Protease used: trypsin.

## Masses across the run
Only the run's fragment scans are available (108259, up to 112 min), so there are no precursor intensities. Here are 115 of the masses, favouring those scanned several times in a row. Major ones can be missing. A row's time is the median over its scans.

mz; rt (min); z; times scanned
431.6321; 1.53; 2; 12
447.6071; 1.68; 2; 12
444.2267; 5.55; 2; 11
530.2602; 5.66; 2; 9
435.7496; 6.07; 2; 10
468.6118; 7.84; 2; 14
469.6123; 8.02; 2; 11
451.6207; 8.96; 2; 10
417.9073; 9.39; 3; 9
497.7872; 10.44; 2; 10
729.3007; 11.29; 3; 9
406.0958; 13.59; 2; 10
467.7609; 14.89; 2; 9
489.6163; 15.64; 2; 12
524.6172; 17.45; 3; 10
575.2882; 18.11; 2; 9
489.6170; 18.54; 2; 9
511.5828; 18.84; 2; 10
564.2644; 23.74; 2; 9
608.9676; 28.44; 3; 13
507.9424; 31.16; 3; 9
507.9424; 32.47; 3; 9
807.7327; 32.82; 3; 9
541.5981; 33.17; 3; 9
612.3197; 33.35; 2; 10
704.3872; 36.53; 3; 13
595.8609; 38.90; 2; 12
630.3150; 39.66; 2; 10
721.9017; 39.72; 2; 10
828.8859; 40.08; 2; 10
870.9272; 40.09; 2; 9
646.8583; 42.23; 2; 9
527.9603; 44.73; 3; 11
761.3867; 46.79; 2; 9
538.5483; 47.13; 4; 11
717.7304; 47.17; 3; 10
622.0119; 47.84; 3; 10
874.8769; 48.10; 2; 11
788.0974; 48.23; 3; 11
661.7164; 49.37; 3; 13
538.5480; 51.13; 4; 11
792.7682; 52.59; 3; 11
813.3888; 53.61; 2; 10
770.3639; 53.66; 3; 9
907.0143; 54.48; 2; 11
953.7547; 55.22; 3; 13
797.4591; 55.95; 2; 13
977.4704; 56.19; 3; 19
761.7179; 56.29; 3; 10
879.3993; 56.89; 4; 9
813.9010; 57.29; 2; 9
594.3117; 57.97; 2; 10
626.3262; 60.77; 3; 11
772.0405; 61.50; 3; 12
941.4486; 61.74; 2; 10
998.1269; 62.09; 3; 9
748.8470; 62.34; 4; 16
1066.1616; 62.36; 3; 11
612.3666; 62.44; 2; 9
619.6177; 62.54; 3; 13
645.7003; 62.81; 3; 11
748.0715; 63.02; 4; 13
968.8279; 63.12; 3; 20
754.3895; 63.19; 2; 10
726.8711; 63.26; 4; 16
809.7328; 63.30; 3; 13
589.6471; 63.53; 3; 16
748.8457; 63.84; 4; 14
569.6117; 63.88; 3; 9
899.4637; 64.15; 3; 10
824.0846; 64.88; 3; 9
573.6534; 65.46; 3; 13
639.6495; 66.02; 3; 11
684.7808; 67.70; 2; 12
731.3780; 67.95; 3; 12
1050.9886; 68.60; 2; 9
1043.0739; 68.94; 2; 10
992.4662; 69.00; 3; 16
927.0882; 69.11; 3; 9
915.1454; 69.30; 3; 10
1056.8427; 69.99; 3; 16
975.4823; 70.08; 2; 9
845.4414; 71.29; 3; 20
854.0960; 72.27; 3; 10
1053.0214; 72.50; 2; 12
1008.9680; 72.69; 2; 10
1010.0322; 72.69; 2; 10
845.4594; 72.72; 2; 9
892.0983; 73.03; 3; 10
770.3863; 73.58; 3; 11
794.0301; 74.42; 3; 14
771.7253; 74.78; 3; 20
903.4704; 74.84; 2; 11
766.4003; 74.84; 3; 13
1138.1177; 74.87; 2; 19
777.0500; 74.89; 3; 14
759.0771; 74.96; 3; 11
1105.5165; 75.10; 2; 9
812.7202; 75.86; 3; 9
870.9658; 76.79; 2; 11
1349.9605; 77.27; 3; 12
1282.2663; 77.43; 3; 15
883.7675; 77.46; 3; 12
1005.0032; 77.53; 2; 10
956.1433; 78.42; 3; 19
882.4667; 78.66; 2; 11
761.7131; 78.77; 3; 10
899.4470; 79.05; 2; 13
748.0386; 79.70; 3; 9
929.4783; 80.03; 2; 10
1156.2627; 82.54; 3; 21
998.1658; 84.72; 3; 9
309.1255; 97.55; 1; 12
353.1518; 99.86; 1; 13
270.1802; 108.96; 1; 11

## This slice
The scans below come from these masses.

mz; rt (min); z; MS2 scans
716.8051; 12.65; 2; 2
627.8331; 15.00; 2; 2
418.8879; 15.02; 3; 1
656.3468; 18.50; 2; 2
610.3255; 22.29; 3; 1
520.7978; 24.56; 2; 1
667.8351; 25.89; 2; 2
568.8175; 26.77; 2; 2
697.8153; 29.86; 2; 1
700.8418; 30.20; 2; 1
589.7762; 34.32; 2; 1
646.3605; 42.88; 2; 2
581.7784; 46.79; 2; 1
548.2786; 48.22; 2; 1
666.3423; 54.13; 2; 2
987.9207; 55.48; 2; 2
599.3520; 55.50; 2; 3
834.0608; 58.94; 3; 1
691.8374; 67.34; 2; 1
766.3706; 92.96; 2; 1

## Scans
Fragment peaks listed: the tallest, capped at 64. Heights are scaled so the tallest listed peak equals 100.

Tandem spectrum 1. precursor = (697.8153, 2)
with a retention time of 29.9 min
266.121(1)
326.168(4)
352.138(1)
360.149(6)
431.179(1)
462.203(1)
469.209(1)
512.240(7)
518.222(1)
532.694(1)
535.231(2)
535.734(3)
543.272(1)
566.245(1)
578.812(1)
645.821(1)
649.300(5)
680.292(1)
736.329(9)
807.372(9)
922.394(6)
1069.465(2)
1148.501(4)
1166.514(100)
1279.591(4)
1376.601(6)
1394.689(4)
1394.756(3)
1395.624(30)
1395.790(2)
Likeliest peptide: DLPFDASHSYSR
Match confidence: 99%
Runners-up: nothing close
Peak annotations:
326.168 → b3
512.240 → y4
518.222 → int. PFDAS
535.231 → y9++
649.300 → y5
736.329 → y6
807.372 → y7
922.394 → y8
1069.465 → y9
1148.501 → y10-H2O
1166.514 → y10
1279.591 → y11

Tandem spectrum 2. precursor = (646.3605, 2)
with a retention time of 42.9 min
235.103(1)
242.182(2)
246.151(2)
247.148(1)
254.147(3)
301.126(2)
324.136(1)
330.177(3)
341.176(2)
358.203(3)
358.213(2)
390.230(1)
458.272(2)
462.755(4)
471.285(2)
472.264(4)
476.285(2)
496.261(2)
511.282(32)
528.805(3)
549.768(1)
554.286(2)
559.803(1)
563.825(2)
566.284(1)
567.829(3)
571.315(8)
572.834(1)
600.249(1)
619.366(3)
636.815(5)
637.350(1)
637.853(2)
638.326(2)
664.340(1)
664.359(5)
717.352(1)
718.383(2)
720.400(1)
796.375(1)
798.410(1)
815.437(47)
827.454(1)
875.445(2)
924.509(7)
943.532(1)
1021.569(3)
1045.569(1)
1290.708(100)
Likeliest peptide: FSIKPFPVEAR picked at isotope +1
Match confidence: 99%
Runners-up: nothing close
Peak annotations:
235.103 → b2
246.151 → y2
330.177 → b3-H2O
458.272 → b4-H2O
472.264 → y8++
476.285 → b4
528.805 → y9++
554.286 → y5-NH3
563.825 → y10-NH3++
571.315 → y5
637.350 → parent-NH3++
637.853 → parent-NH3++ isotope
718.383 → y6
720.400 → b6
798.410 → y7-NH3
815.437 → y7
943.532 → y8
1045.569 → b9
1290.708 → parent

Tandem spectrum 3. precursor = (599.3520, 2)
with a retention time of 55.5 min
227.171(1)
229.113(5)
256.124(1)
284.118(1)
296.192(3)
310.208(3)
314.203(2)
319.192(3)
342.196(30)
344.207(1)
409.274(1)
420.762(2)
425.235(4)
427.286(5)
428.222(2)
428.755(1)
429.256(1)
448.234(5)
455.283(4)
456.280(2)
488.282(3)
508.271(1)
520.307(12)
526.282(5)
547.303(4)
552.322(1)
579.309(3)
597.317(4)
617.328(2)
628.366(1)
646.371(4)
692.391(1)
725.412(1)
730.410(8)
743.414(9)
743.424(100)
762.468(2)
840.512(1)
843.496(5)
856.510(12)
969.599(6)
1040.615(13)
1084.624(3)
Likeliest peptide: IDIIPVVEATK
Match confidence: 99%
Runners-up: nothing close
Peak annotations:
227.171 → int. II
229.113 → b2
296.192 → int. PVV
310.208 → int. IPV
314.203 → a3
319.192 → y3
342.196 → b3
425.235 → int. PVVE
427.286 → a4
428.755 → y8++
448.234 → y4
455.283 → b4
547.303 → y5
597.317 → int. PVVEAT
628.366 → y6-H2O
646.371 → y6
725.412 → y7-H2O
743.424 → y7
856.510 → y8
969.599 → y9
1084.624 → y10

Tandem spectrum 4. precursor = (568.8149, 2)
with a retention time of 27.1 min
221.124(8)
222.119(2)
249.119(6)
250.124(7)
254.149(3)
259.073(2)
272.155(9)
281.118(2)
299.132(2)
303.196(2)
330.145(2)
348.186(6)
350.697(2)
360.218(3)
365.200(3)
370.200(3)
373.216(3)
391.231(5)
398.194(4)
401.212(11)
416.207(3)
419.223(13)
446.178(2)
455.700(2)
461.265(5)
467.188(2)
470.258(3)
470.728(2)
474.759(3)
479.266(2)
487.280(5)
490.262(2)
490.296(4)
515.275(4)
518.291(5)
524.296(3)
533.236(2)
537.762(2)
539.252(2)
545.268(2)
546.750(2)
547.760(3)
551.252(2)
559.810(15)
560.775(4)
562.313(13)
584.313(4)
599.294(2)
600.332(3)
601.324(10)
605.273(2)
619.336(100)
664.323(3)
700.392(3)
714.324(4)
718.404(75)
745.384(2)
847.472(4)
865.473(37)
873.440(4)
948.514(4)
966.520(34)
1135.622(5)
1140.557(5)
Likeliest peptide: AVTFVGTTGVGK
Match confidence: 99%
Runners-up: nothing close
Peak annotations:
221.124 → int. TF-CO
249.119 → int. TF
254.149 → b3-H2O
272.155 → b3
303.196 → y3
348.186 → int. VTF
350.697 → y8-H2O++
360.218 → y4
391.231 → a4
401.212 → b4-H2O
419.223 → b4
461.265 → y5
474.759 → y10-H2O++
490.296 → a5
518.291 → b5
524.296 → y11-H2O++
559.810 → parent-H2O++
562.313 → y6
601.324 → y7-H2O
619.336 → y7
700.392 → y8-H2O
718.404 → y8
847.472 → y9-H2O
865.473 → y9
948.514 → y10-H2O
966.520 → y10

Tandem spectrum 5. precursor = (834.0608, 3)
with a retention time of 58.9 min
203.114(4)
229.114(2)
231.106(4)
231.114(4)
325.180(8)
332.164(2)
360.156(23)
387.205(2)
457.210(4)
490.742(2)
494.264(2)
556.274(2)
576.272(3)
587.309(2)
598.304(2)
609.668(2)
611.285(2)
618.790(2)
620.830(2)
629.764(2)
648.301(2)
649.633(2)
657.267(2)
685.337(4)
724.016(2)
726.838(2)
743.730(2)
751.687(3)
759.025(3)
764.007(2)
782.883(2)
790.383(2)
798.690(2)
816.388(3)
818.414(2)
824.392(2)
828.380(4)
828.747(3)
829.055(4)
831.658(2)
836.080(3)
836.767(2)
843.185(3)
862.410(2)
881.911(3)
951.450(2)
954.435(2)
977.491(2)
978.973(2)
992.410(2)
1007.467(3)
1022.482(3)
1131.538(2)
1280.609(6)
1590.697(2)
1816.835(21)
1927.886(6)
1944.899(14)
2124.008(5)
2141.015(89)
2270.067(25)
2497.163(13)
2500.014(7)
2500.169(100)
Likeliest peptide: MVEPVQGEGGVHPATMEFMQGLR
Match confidence: 90%
Runners-up: nothing close
Peak annotations:
231.114 → b2
332.164 → a3
360.156 → b3
457.210 → b4
556.274 → b5
790.383 → y22+++
828.380 → parent-NH3+++
862.410 → y7-H2O
1022.482 → y19++
1280.609 → y11
1816.835 → y17
1927.886 → y18-NH3
1944.899 → y18
2124.008 → y20-NH3
2141.015 → y20
2270.067 → y21
2500.169 → parent

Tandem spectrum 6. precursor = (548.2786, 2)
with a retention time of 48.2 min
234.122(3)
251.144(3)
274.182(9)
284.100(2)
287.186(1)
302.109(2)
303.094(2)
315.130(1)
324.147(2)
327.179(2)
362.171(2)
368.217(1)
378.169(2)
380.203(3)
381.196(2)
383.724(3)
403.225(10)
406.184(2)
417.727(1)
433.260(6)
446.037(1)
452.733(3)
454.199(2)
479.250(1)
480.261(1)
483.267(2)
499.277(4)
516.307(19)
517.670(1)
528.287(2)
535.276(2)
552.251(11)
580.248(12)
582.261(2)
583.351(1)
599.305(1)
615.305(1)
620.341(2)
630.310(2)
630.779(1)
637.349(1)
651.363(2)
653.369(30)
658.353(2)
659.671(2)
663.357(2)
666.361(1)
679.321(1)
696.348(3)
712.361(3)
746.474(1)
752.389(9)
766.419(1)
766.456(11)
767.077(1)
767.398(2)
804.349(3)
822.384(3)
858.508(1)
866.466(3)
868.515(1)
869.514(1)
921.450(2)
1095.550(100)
Likeliest peptide: C(pyrocam)SVLHLEVR
Match confidence: 75%
Runners-up: other, 25%
Peak annotations:
274.182 → y2
302.109 → a3
383.724 → y6++
403.225 → y3
433.260 → y7++
499.277 → y4-NH3
516.307 → y4
552.251 → a5
580.248 → b5
653.369 → y5
766.456 → y6
804.349 → b7-H2O
822.384 → b7
921.450 → b8
1095.550 → parent

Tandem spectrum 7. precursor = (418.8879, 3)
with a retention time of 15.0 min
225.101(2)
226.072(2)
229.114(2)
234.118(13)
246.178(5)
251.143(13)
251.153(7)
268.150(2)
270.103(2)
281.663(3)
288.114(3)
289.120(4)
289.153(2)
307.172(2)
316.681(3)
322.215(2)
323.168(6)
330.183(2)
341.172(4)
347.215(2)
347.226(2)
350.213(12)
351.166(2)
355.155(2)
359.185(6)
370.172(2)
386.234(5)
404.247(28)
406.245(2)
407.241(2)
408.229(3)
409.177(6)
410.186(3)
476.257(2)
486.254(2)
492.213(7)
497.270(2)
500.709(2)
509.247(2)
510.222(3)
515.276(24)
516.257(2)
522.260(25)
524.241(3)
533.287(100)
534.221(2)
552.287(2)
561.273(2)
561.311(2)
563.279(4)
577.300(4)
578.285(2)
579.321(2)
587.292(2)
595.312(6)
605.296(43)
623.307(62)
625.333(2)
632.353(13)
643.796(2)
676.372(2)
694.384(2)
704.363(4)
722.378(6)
Likeliest peptide: IHVGDTVEGTVK
Match confidence: 99%
Runners-up: nothing close
Peak annotations:
229.114 → int. VE
246.178 → y2
251.143 → b2
270.103 → int. EGT-H2O
288.114 → int. EGT
316.681 → y6++
322.215 → a3
347.226 → y3
350.213 → b3
386.234 → y4-H2O
404.247 → y4
407.241 → b4
409.177 → int. HVGD
515.276 → y5-H2O
516.257 → y5-NH3
522.260 → b5
533.287 → y5
595.312 → a6
605.296 → b6-H2O
623.307 → b6
632.353 → y6
694.384 → a7
704.363 → b7-H2O
722.378 → b7

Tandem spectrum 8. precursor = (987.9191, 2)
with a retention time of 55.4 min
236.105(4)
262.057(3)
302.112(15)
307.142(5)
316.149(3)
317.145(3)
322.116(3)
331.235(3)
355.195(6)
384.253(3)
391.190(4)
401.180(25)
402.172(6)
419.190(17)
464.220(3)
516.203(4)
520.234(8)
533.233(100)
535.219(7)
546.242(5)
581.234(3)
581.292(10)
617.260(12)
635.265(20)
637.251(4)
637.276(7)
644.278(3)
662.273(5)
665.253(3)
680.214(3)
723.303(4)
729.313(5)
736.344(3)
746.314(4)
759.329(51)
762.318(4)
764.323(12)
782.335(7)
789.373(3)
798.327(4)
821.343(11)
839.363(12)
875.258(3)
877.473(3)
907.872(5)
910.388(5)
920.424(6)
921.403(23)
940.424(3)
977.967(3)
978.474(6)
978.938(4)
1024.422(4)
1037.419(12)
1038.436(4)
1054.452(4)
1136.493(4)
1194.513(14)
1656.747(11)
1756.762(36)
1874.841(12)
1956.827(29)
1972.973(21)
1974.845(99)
Likeliest peptide: SMTVDTFGVDYPEPEKC(cam)
Match confidence: 99%
Runners-up: nothing close
Peak annotations:
302.112 → b3-H2O
307.142 → y2
316.149 → int. TVD
355.195 → int. PEK
401.180 → b4-H2O
419.190 → b4
516.203 → b5-H2O
533.233 → y4
581.292 → int. PEPEK
617.260 → b6-H2O
635.265 → b6
662.273 → y5
759.329 → y6
764.323 → b7-H2O
782.335 → b7
821.343 → b8-H2O
839.363 → b8
1037.419 → y8
1136.493 → y9
1756.762 → y15
1974.845 → parent

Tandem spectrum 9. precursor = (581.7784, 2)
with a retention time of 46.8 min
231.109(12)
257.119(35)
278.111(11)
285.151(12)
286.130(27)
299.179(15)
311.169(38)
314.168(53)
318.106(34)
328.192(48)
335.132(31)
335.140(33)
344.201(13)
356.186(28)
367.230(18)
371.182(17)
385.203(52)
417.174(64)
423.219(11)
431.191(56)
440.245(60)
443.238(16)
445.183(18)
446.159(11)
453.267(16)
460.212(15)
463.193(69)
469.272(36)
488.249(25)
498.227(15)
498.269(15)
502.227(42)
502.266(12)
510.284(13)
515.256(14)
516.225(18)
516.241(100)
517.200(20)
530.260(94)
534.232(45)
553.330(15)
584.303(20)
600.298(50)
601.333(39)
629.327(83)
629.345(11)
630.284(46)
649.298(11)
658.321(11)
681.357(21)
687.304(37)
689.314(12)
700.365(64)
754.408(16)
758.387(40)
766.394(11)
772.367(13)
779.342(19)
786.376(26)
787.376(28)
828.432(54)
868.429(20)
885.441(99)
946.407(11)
Likeliest peptide: VVDAMLAQGVC(cam)
Match confidence: 99%
Runners-up: nothing close
Peak annotations:
278.111 → y2
285.151 → int. QGV
314.168 → b3
335.140 → y3
385.203 → b4
417.174 → int. VDAM
431.191 → int. DAML
445.183 → y4-H2O
446.159 → y4-NH3
463.193 → y4
488.249 → a5
498.227 → b5-H2O
516.241 → b5
517.200 → y5-NH3
534.232 → y5
601.333 → a6
629.327 → b6
630.284 → y6-NH3
700.365 → b7
828.432 → b8
868.429 → b9-NH3
885.441 → b9
946.407 → y9-H2O

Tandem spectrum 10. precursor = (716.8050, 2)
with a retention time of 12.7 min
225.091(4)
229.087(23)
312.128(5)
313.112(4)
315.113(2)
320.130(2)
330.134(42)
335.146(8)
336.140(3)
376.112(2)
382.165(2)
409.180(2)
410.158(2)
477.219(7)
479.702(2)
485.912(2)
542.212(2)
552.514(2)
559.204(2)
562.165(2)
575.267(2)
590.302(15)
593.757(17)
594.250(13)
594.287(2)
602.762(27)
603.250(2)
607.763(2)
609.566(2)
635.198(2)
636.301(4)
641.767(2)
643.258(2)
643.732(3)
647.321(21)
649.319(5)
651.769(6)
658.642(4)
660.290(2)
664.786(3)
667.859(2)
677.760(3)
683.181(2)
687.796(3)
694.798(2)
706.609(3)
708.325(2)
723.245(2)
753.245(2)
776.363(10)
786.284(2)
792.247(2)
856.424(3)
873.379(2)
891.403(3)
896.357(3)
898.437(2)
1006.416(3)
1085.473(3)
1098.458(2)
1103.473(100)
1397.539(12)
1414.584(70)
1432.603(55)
Likeliest peptide: NNTPDDEGLAAC(cam)R
Match confidence: 99%
Runners-up: nothing close
Peak annotations:
229.087 → b2
312.128 → b3-H2O
313.112 → b3-NH3
330.134 → b3
335.146 → y2
409.180 → b4-H2O
410.158 → b4-NH3
477.219 → y4
542.212 → b5
590.302 → y5
593.757 → y11-H2O++
594.250 → y11-NH3++
602.762 → y11++
647.321 → y6
776.363 → y7
786.284 → b7
873.379 → y8-H2O
1006.416 → y9
1098.458 → b11
1103.473 → y10
1432.603 → parent

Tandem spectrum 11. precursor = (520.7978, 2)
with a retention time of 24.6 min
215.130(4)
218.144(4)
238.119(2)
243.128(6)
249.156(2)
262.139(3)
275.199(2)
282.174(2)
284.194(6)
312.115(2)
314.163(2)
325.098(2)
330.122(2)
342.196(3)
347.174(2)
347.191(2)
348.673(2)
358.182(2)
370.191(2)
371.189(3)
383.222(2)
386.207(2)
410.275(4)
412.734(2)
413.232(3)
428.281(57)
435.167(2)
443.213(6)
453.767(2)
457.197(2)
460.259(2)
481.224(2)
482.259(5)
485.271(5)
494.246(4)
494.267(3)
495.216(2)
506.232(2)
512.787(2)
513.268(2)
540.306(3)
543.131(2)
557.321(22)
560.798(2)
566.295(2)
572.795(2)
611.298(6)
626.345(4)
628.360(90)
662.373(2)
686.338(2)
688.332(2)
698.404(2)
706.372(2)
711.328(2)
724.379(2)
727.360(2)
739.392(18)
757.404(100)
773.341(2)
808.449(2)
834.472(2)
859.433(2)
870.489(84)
Likeliest peptide: AVIEAEPLAK
Match confidence: 90%
Runners-up: nothing close
Peak annotations:
218.144 → y2
284.194 → b3
342.196 → int. VIE
413.232 → b4
428.281 → y4
485.271 → y9++
540.306 → y5-NH3
557.321 → y5
628.360 → y6
739.392 → y7-H2O
757.404 → y7
870.489 → y8

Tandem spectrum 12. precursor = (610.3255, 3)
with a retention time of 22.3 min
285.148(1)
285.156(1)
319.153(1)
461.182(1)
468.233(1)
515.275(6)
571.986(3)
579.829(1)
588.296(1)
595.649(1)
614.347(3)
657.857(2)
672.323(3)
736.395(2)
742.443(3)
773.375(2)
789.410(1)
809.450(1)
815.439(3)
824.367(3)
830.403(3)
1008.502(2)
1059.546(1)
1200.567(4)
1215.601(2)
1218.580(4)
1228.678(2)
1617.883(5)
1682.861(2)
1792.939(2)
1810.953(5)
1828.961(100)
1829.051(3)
Likeliest peptide: DREVTATGSGIKVPVGDK
Match confidence: 90%
Runners-up: nothing close
Peak annotations:
515.275 → y5
571.986 → y17+++
614.347 → y6
657.857 → b13++
672.323 → b6
742.443 → y7
773.375 → b7
830.403 → b8
1228.678 → y13
1682.861 → b17
1828.961 → parent

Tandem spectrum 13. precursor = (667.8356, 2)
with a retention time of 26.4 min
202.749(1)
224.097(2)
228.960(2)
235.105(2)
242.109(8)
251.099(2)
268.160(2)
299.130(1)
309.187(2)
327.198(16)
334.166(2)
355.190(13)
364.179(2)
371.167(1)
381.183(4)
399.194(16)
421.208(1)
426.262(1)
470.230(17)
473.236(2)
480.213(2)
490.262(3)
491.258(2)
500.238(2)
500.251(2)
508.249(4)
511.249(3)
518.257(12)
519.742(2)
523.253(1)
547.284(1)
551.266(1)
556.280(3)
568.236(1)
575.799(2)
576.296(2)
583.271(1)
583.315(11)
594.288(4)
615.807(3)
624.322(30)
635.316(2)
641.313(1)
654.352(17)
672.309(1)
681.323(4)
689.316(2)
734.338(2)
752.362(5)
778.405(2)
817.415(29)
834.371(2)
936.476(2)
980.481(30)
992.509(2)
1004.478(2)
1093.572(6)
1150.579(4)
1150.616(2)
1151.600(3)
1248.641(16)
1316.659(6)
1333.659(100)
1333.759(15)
Likeliest peptide: SPGIYYAIAHDK
Match confidence: 99%
Runners-up: nothing close
Peak annotations:
235.105 → int. YA
242.109 → b3
355.190 → b4
381.183 → y3-H2O
399.194 → y3
470.230 → y4
490.262 → a5
500.251 → b5-H2O
511.249 → int. IYYA
518.257 → b5
547.284 → y9++
575.799 → y10++
576.296 → y10++ isotope
583.315 → y5
594.288 → int. PGIYY
615.807 → y11-NH3++
624.322 → y11++
654.352 → y6
681.323 → b6
734.338 → b7-H2O
752.362 → b7
817.415 → y7
936.476 → b9
980.481 → y8
1093.572 → y9
1150.579 → y10

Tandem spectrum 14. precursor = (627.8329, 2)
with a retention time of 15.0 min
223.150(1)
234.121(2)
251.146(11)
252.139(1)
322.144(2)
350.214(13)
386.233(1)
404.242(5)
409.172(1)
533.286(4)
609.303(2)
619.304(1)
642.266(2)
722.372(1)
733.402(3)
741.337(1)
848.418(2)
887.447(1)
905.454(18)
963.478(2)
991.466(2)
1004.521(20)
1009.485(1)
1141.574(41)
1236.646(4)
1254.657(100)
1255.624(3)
The same neutral mass as scan 7, in a different charge state and at about the same time. Recurring here: that scan's b2, b3, b7, y4 and y5.
Likeliest peptide: IHVGDTVEGTVK
Match confidence: 99%
Runners-up: nothing close
Peak annotations:
223.150 → a2
251.146 → b2
350.214 → b3
386.233 → y4-H2O
404.242 → y4
533.286 → y5
722.372 → b7
733.402 → y7
848.418 → y8
887.447 → y9-H2O
905.454 → y9
991.466 → b10-H2O
1004.521 → y10
1009.485 → b10
1141.574 → y11
1254.657 → parent

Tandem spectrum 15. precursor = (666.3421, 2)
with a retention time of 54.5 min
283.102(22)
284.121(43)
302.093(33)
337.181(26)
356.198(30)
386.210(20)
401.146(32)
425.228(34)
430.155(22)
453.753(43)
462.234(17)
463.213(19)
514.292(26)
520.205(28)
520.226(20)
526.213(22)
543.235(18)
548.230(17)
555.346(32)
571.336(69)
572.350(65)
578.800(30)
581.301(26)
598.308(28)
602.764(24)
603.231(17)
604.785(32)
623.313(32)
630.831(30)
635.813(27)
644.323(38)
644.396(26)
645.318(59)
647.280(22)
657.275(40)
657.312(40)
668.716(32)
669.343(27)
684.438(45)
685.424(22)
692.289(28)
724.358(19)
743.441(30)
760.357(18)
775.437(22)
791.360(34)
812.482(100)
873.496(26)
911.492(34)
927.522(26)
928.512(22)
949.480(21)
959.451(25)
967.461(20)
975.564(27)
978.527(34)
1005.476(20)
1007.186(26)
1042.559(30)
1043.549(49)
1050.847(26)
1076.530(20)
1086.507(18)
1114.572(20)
Likeliest peptide: AFADDQLPDLVK
Match confidence: 99%
Runners-up: nothing close
Peak annotations:
520.205 → b5
571.336 → y5
630.831 → y11++
684.438 → y6
812.482 → y7
927.522 → y8
1042.559 → y9
1086.507 → b10

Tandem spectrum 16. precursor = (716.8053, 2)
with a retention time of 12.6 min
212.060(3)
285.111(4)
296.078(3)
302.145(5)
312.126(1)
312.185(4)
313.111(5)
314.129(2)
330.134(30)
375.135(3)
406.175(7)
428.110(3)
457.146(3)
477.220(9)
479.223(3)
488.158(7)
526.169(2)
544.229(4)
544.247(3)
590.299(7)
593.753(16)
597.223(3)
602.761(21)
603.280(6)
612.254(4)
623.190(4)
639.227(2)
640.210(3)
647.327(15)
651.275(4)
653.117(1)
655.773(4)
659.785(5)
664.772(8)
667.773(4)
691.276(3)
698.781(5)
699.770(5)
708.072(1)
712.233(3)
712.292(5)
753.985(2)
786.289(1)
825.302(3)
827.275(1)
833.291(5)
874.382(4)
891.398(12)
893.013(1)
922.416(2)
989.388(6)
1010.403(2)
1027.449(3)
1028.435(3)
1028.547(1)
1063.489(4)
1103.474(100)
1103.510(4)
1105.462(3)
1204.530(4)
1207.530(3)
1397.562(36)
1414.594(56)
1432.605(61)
Same precursor as scan 10 and at about the same time. Shared peaks include scan 10's b3, b7, y4, y5, y6, y10 and y11++.
Likeliest peptide: NNTPDDEGLAAC(cam)R
Match confidence: 99%
Runners-up: nothing close
Peak annotations:
302.145 → a3
312.126 → b3-H2O
313.111 → b3-NH3
330.134 → b3
477.220 → y4
590.299 → y5
593.753 → y11-H2O++
602.761 → y11++
639.227 → b6-H2O
640.210 → b6-NH3
647.327 → y6
651.275 → y12-NH3++
659.785 → y12++
786.289 → b7
825.302 → b8-H2O
874.382 → y8-NH3
891.398 → y8
989.388 → y9-NH3
1010.403 → b10-NH3
1027.449 → b10
1103.474 → y10
1204.530 → y11
1432.605 → parent

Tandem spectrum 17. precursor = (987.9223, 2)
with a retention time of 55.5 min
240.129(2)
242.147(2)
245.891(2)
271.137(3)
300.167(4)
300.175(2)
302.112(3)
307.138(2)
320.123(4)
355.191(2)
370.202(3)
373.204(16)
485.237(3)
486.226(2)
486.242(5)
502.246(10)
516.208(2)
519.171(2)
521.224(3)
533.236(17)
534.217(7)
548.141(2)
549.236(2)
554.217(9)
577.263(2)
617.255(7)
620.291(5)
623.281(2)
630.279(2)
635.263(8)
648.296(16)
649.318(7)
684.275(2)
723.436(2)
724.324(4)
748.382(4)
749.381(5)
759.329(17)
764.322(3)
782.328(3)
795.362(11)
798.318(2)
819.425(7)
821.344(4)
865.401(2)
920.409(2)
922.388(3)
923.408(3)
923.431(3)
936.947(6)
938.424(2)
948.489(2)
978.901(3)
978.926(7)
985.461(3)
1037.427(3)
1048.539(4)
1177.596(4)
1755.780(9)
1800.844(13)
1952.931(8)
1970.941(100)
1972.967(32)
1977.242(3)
The same precursor as scan 8 and at about the same time. Recurring here: scan 8's b6, b7, y2, y4, y6 and y8.
Likeliest peptide: SMTVDTFGVDYPEPEKC(cam)
Match confidence: 99%
Runners-up: nothing close
Peak annotations:
302.112 → b3-H2O
307.138 → y2
320.123 → b3
355.191 → int. PEK
516.208 → b5-H2O
533.236 → y4
534.217 → b5
617.255 → b6-H2O
635.263 → b6
759.329 → y6
764.322 → b7-H2O
782.328 → b7
821.344 → b8-H2O
920.409 → b9-H2O
922.388 → y7
938.424 → b9
978.926 → parent-H2O++
1037.427 → y8

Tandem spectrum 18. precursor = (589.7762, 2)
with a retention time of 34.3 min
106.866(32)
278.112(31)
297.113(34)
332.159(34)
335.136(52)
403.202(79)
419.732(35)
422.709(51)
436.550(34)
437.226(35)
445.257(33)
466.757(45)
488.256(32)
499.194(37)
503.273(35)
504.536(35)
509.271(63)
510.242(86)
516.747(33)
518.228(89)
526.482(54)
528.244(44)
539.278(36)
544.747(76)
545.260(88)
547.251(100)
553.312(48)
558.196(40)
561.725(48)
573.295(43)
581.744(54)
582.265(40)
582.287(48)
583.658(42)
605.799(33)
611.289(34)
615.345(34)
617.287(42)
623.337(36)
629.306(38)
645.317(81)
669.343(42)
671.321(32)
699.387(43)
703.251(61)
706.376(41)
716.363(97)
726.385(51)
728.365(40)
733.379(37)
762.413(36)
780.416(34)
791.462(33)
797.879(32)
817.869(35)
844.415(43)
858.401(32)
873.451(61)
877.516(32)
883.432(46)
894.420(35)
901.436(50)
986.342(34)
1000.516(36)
Compared with scan 9, the neutral mass is about 16.00 Da heavier. The peaks in common include scan 9's y2 and y3. Shifted by that mass: scan 9's b6 to 645.317, b7 to 716.363, b8 to 844.415, b9 to 901.436.
Likeliest peptide: VVDAM(ox)LAQGVC(cam)
Match confidence: 90%
Runners-up: nothing close
Peak annotations:
278.112 → y2
335.136 → y3
645.317 → b6
716.363 → b7
780.416 → b8-CH4SO
844.415 → b8
883.432 → b9-H2O
901.436 → b9
1000.516 → b10

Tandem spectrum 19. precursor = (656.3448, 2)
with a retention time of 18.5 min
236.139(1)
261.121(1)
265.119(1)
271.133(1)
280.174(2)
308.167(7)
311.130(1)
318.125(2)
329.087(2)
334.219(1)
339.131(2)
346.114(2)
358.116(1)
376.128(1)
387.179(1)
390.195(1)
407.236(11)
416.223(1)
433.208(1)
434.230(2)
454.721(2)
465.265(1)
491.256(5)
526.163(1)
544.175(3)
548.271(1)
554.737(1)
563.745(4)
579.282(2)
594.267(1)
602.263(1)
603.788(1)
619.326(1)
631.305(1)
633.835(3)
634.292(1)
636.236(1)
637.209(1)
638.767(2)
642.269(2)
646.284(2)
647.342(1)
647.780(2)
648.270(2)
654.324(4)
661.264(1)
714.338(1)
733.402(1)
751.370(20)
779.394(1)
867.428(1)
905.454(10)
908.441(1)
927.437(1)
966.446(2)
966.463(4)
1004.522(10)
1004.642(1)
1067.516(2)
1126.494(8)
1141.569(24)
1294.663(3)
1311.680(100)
Relative to scan 14, the neutral mass is about 57.02 Da heavier. The peaks in common include scan 14's y7, y9, y10 and y11. Shifted by that mass: scan 14's b2 to 308.167, b3 to 407.236, b7 to 779.394.
Likeliest peptide: (cam)-IHVGDTVEGTVK
Match confidence: 80%
Runners-up: other, 20%
Peak annotations:
280.174 → a2
308.167 → b2
390.195 → b7++
407.236 → b3
454.721 → b8++
579.282 → b5
647.342 → parent-H2O++
733.402 → y7
779.394 → b7
905.454 → y9
908.441 → b8
1004.522 → y10
1141.569 → y11
1311.680 → parent

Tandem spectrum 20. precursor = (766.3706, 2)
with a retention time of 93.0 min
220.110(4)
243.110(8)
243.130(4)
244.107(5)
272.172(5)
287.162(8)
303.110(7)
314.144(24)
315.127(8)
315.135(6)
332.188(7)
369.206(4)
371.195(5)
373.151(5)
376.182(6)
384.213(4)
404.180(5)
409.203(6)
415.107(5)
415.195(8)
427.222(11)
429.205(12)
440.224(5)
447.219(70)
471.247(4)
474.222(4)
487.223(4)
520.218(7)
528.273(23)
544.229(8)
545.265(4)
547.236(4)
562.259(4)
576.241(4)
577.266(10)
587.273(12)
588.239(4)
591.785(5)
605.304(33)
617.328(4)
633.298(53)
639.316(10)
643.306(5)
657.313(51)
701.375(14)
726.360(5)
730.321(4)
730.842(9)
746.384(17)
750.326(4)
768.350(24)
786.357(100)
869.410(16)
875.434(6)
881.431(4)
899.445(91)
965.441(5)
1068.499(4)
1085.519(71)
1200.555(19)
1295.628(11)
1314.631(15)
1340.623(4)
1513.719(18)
Likeliest peptide: AFIDWIEETIASH
Match confidence: 99%
Runners-up: nothing close
Peak annotations:
243.110 → y2
243.130 → int. IE
314.144 → y3
332.188 → b3
376.182 → int. FID
415.195 → int. IDW
427.222 → y4
429.205 → b4-H2O
447.219 → b4
528.273 → y5
562.259 → int. FIDW
605.304 → a5
633.298 → b5
639.316 → y6-H2O
657.313 → y6
730.842 → y12++
746.384 → b6
768.350 → y7-H2O
786.357 → y7
875.434 → b7
881.431 → y8-H2O
899.445 → y8
1085.519 → y9
1200.555 → y10
1295.628 → y11-H2O

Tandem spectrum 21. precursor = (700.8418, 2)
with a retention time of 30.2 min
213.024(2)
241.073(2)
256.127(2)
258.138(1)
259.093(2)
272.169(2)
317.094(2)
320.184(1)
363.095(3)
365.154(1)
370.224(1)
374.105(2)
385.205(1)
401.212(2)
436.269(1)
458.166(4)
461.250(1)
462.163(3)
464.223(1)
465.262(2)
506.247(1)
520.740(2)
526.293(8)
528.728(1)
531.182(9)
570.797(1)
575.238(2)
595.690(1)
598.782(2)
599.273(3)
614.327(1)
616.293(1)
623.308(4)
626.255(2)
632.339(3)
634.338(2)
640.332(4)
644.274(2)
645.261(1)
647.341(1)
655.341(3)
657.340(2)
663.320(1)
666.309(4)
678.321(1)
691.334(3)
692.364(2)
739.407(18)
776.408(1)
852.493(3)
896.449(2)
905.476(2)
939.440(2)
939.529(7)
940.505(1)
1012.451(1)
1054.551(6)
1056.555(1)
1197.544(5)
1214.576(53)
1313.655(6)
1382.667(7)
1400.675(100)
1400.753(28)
Likeliest peptide: no reliable match

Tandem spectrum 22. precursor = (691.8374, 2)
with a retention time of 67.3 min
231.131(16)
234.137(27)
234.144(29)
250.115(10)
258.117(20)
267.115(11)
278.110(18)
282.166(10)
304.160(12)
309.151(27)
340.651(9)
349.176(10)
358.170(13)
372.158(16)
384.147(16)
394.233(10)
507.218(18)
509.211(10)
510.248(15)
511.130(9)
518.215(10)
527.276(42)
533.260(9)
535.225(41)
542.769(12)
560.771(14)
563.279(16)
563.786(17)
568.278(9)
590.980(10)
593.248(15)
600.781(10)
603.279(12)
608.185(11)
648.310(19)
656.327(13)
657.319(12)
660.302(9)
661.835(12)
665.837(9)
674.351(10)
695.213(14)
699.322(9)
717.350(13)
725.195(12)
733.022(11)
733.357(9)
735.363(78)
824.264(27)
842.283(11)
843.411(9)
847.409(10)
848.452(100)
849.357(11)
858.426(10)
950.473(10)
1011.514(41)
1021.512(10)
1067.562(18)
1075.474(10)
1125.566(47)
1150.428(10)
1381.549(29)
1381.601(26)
Likeliest peptide: AWNYIC(cam)DLISK
Match confidence: 99%
Runners-up: nothing close
Peak annotations:
234.144 → y2
535.225 → b4
563.279 → y9++
563.786 → y9++ isotope
648.310 → b5
656.327 → y10++
717.350 → y6-H2O
735.363 → y6
848.452 → y7
1011.514 → y8
1125.566 → y9

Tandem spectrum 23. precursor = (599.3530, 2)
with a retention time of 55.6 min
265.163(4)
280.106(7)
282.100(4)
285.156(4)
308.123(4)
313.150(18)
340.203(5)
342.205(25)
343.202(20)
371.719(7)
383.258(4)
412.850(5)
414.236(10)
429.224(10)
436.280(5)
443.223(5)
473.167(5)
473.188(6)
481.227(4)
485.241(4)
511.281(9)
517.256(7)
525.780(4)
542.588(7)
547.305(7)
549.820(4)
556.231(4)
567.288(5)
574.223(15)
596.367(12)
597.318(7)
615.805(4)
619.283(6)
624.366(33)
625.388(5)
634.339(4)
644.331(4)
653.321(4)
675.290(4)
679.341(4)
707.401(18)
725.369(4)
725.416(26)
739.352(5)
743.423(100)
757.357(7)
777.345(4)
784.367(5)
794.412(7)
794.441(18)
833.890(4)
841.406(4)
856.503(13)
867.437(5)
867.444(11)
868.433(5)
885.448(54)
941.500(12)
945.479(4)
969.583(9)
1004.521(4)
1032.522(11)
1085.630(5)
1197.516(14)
The same precursor as scan 3 and at about the same time. Shared peaks include that scan's b3, y5, y7, y8 and y9.
Likeliest peptide: IDIIPVVEATK
Match confidence: 70%
Runners-up: other, 30%
Peak annotations:
342.205 → b3
547.305 → y5
597.318 → int. PVVEAT
725.416 → y7-H2O
743.423 → y7
856.503 → y8
969.583 → y9

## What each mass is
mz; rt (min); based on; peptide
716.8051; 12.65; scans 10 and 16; NNTPDDEGLAAC(cam)R
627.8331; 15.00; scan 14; IHVGDTVEGTVK
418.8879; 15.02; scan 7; IHVGDTVEGTVK
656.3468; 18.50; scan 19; (cam)-IHVGDTVEGTVK (uncertain)
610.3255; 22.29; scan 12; DREVTATGSGIKVPVGDK
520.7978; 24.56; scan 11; AVIEAEPLAK
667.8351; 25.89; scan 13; SPGIYYAIAHDK
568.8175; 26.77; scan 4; AVTFVGTTGVGK
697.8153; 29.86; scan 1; DLPFDASHSYSR
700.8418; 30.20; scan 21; unknown
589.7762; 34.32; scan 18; VVDAM(ox)LAQGVC(cam)
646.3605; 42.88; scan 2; FSIKPFPVEAR picked at isotope +1
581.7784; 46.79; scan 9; VVDAMLAQGVC(cam)
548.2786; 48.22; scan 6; C(pyrocam)SVLHLEVR (uncertain)
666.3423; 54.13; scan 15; AFADDQLPDLVK
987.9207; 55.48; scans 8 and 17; SMTVDTFGVDYPEPEKC(cam)
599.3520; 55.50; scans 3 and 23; IDIIPVVEATK
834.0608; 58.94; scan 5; MVEPVQGEGGVHPATMEFMQGLR
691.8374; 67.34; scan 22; AWNYIC(cam)DLISK
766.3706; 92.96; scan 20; AFIDWIEETIASH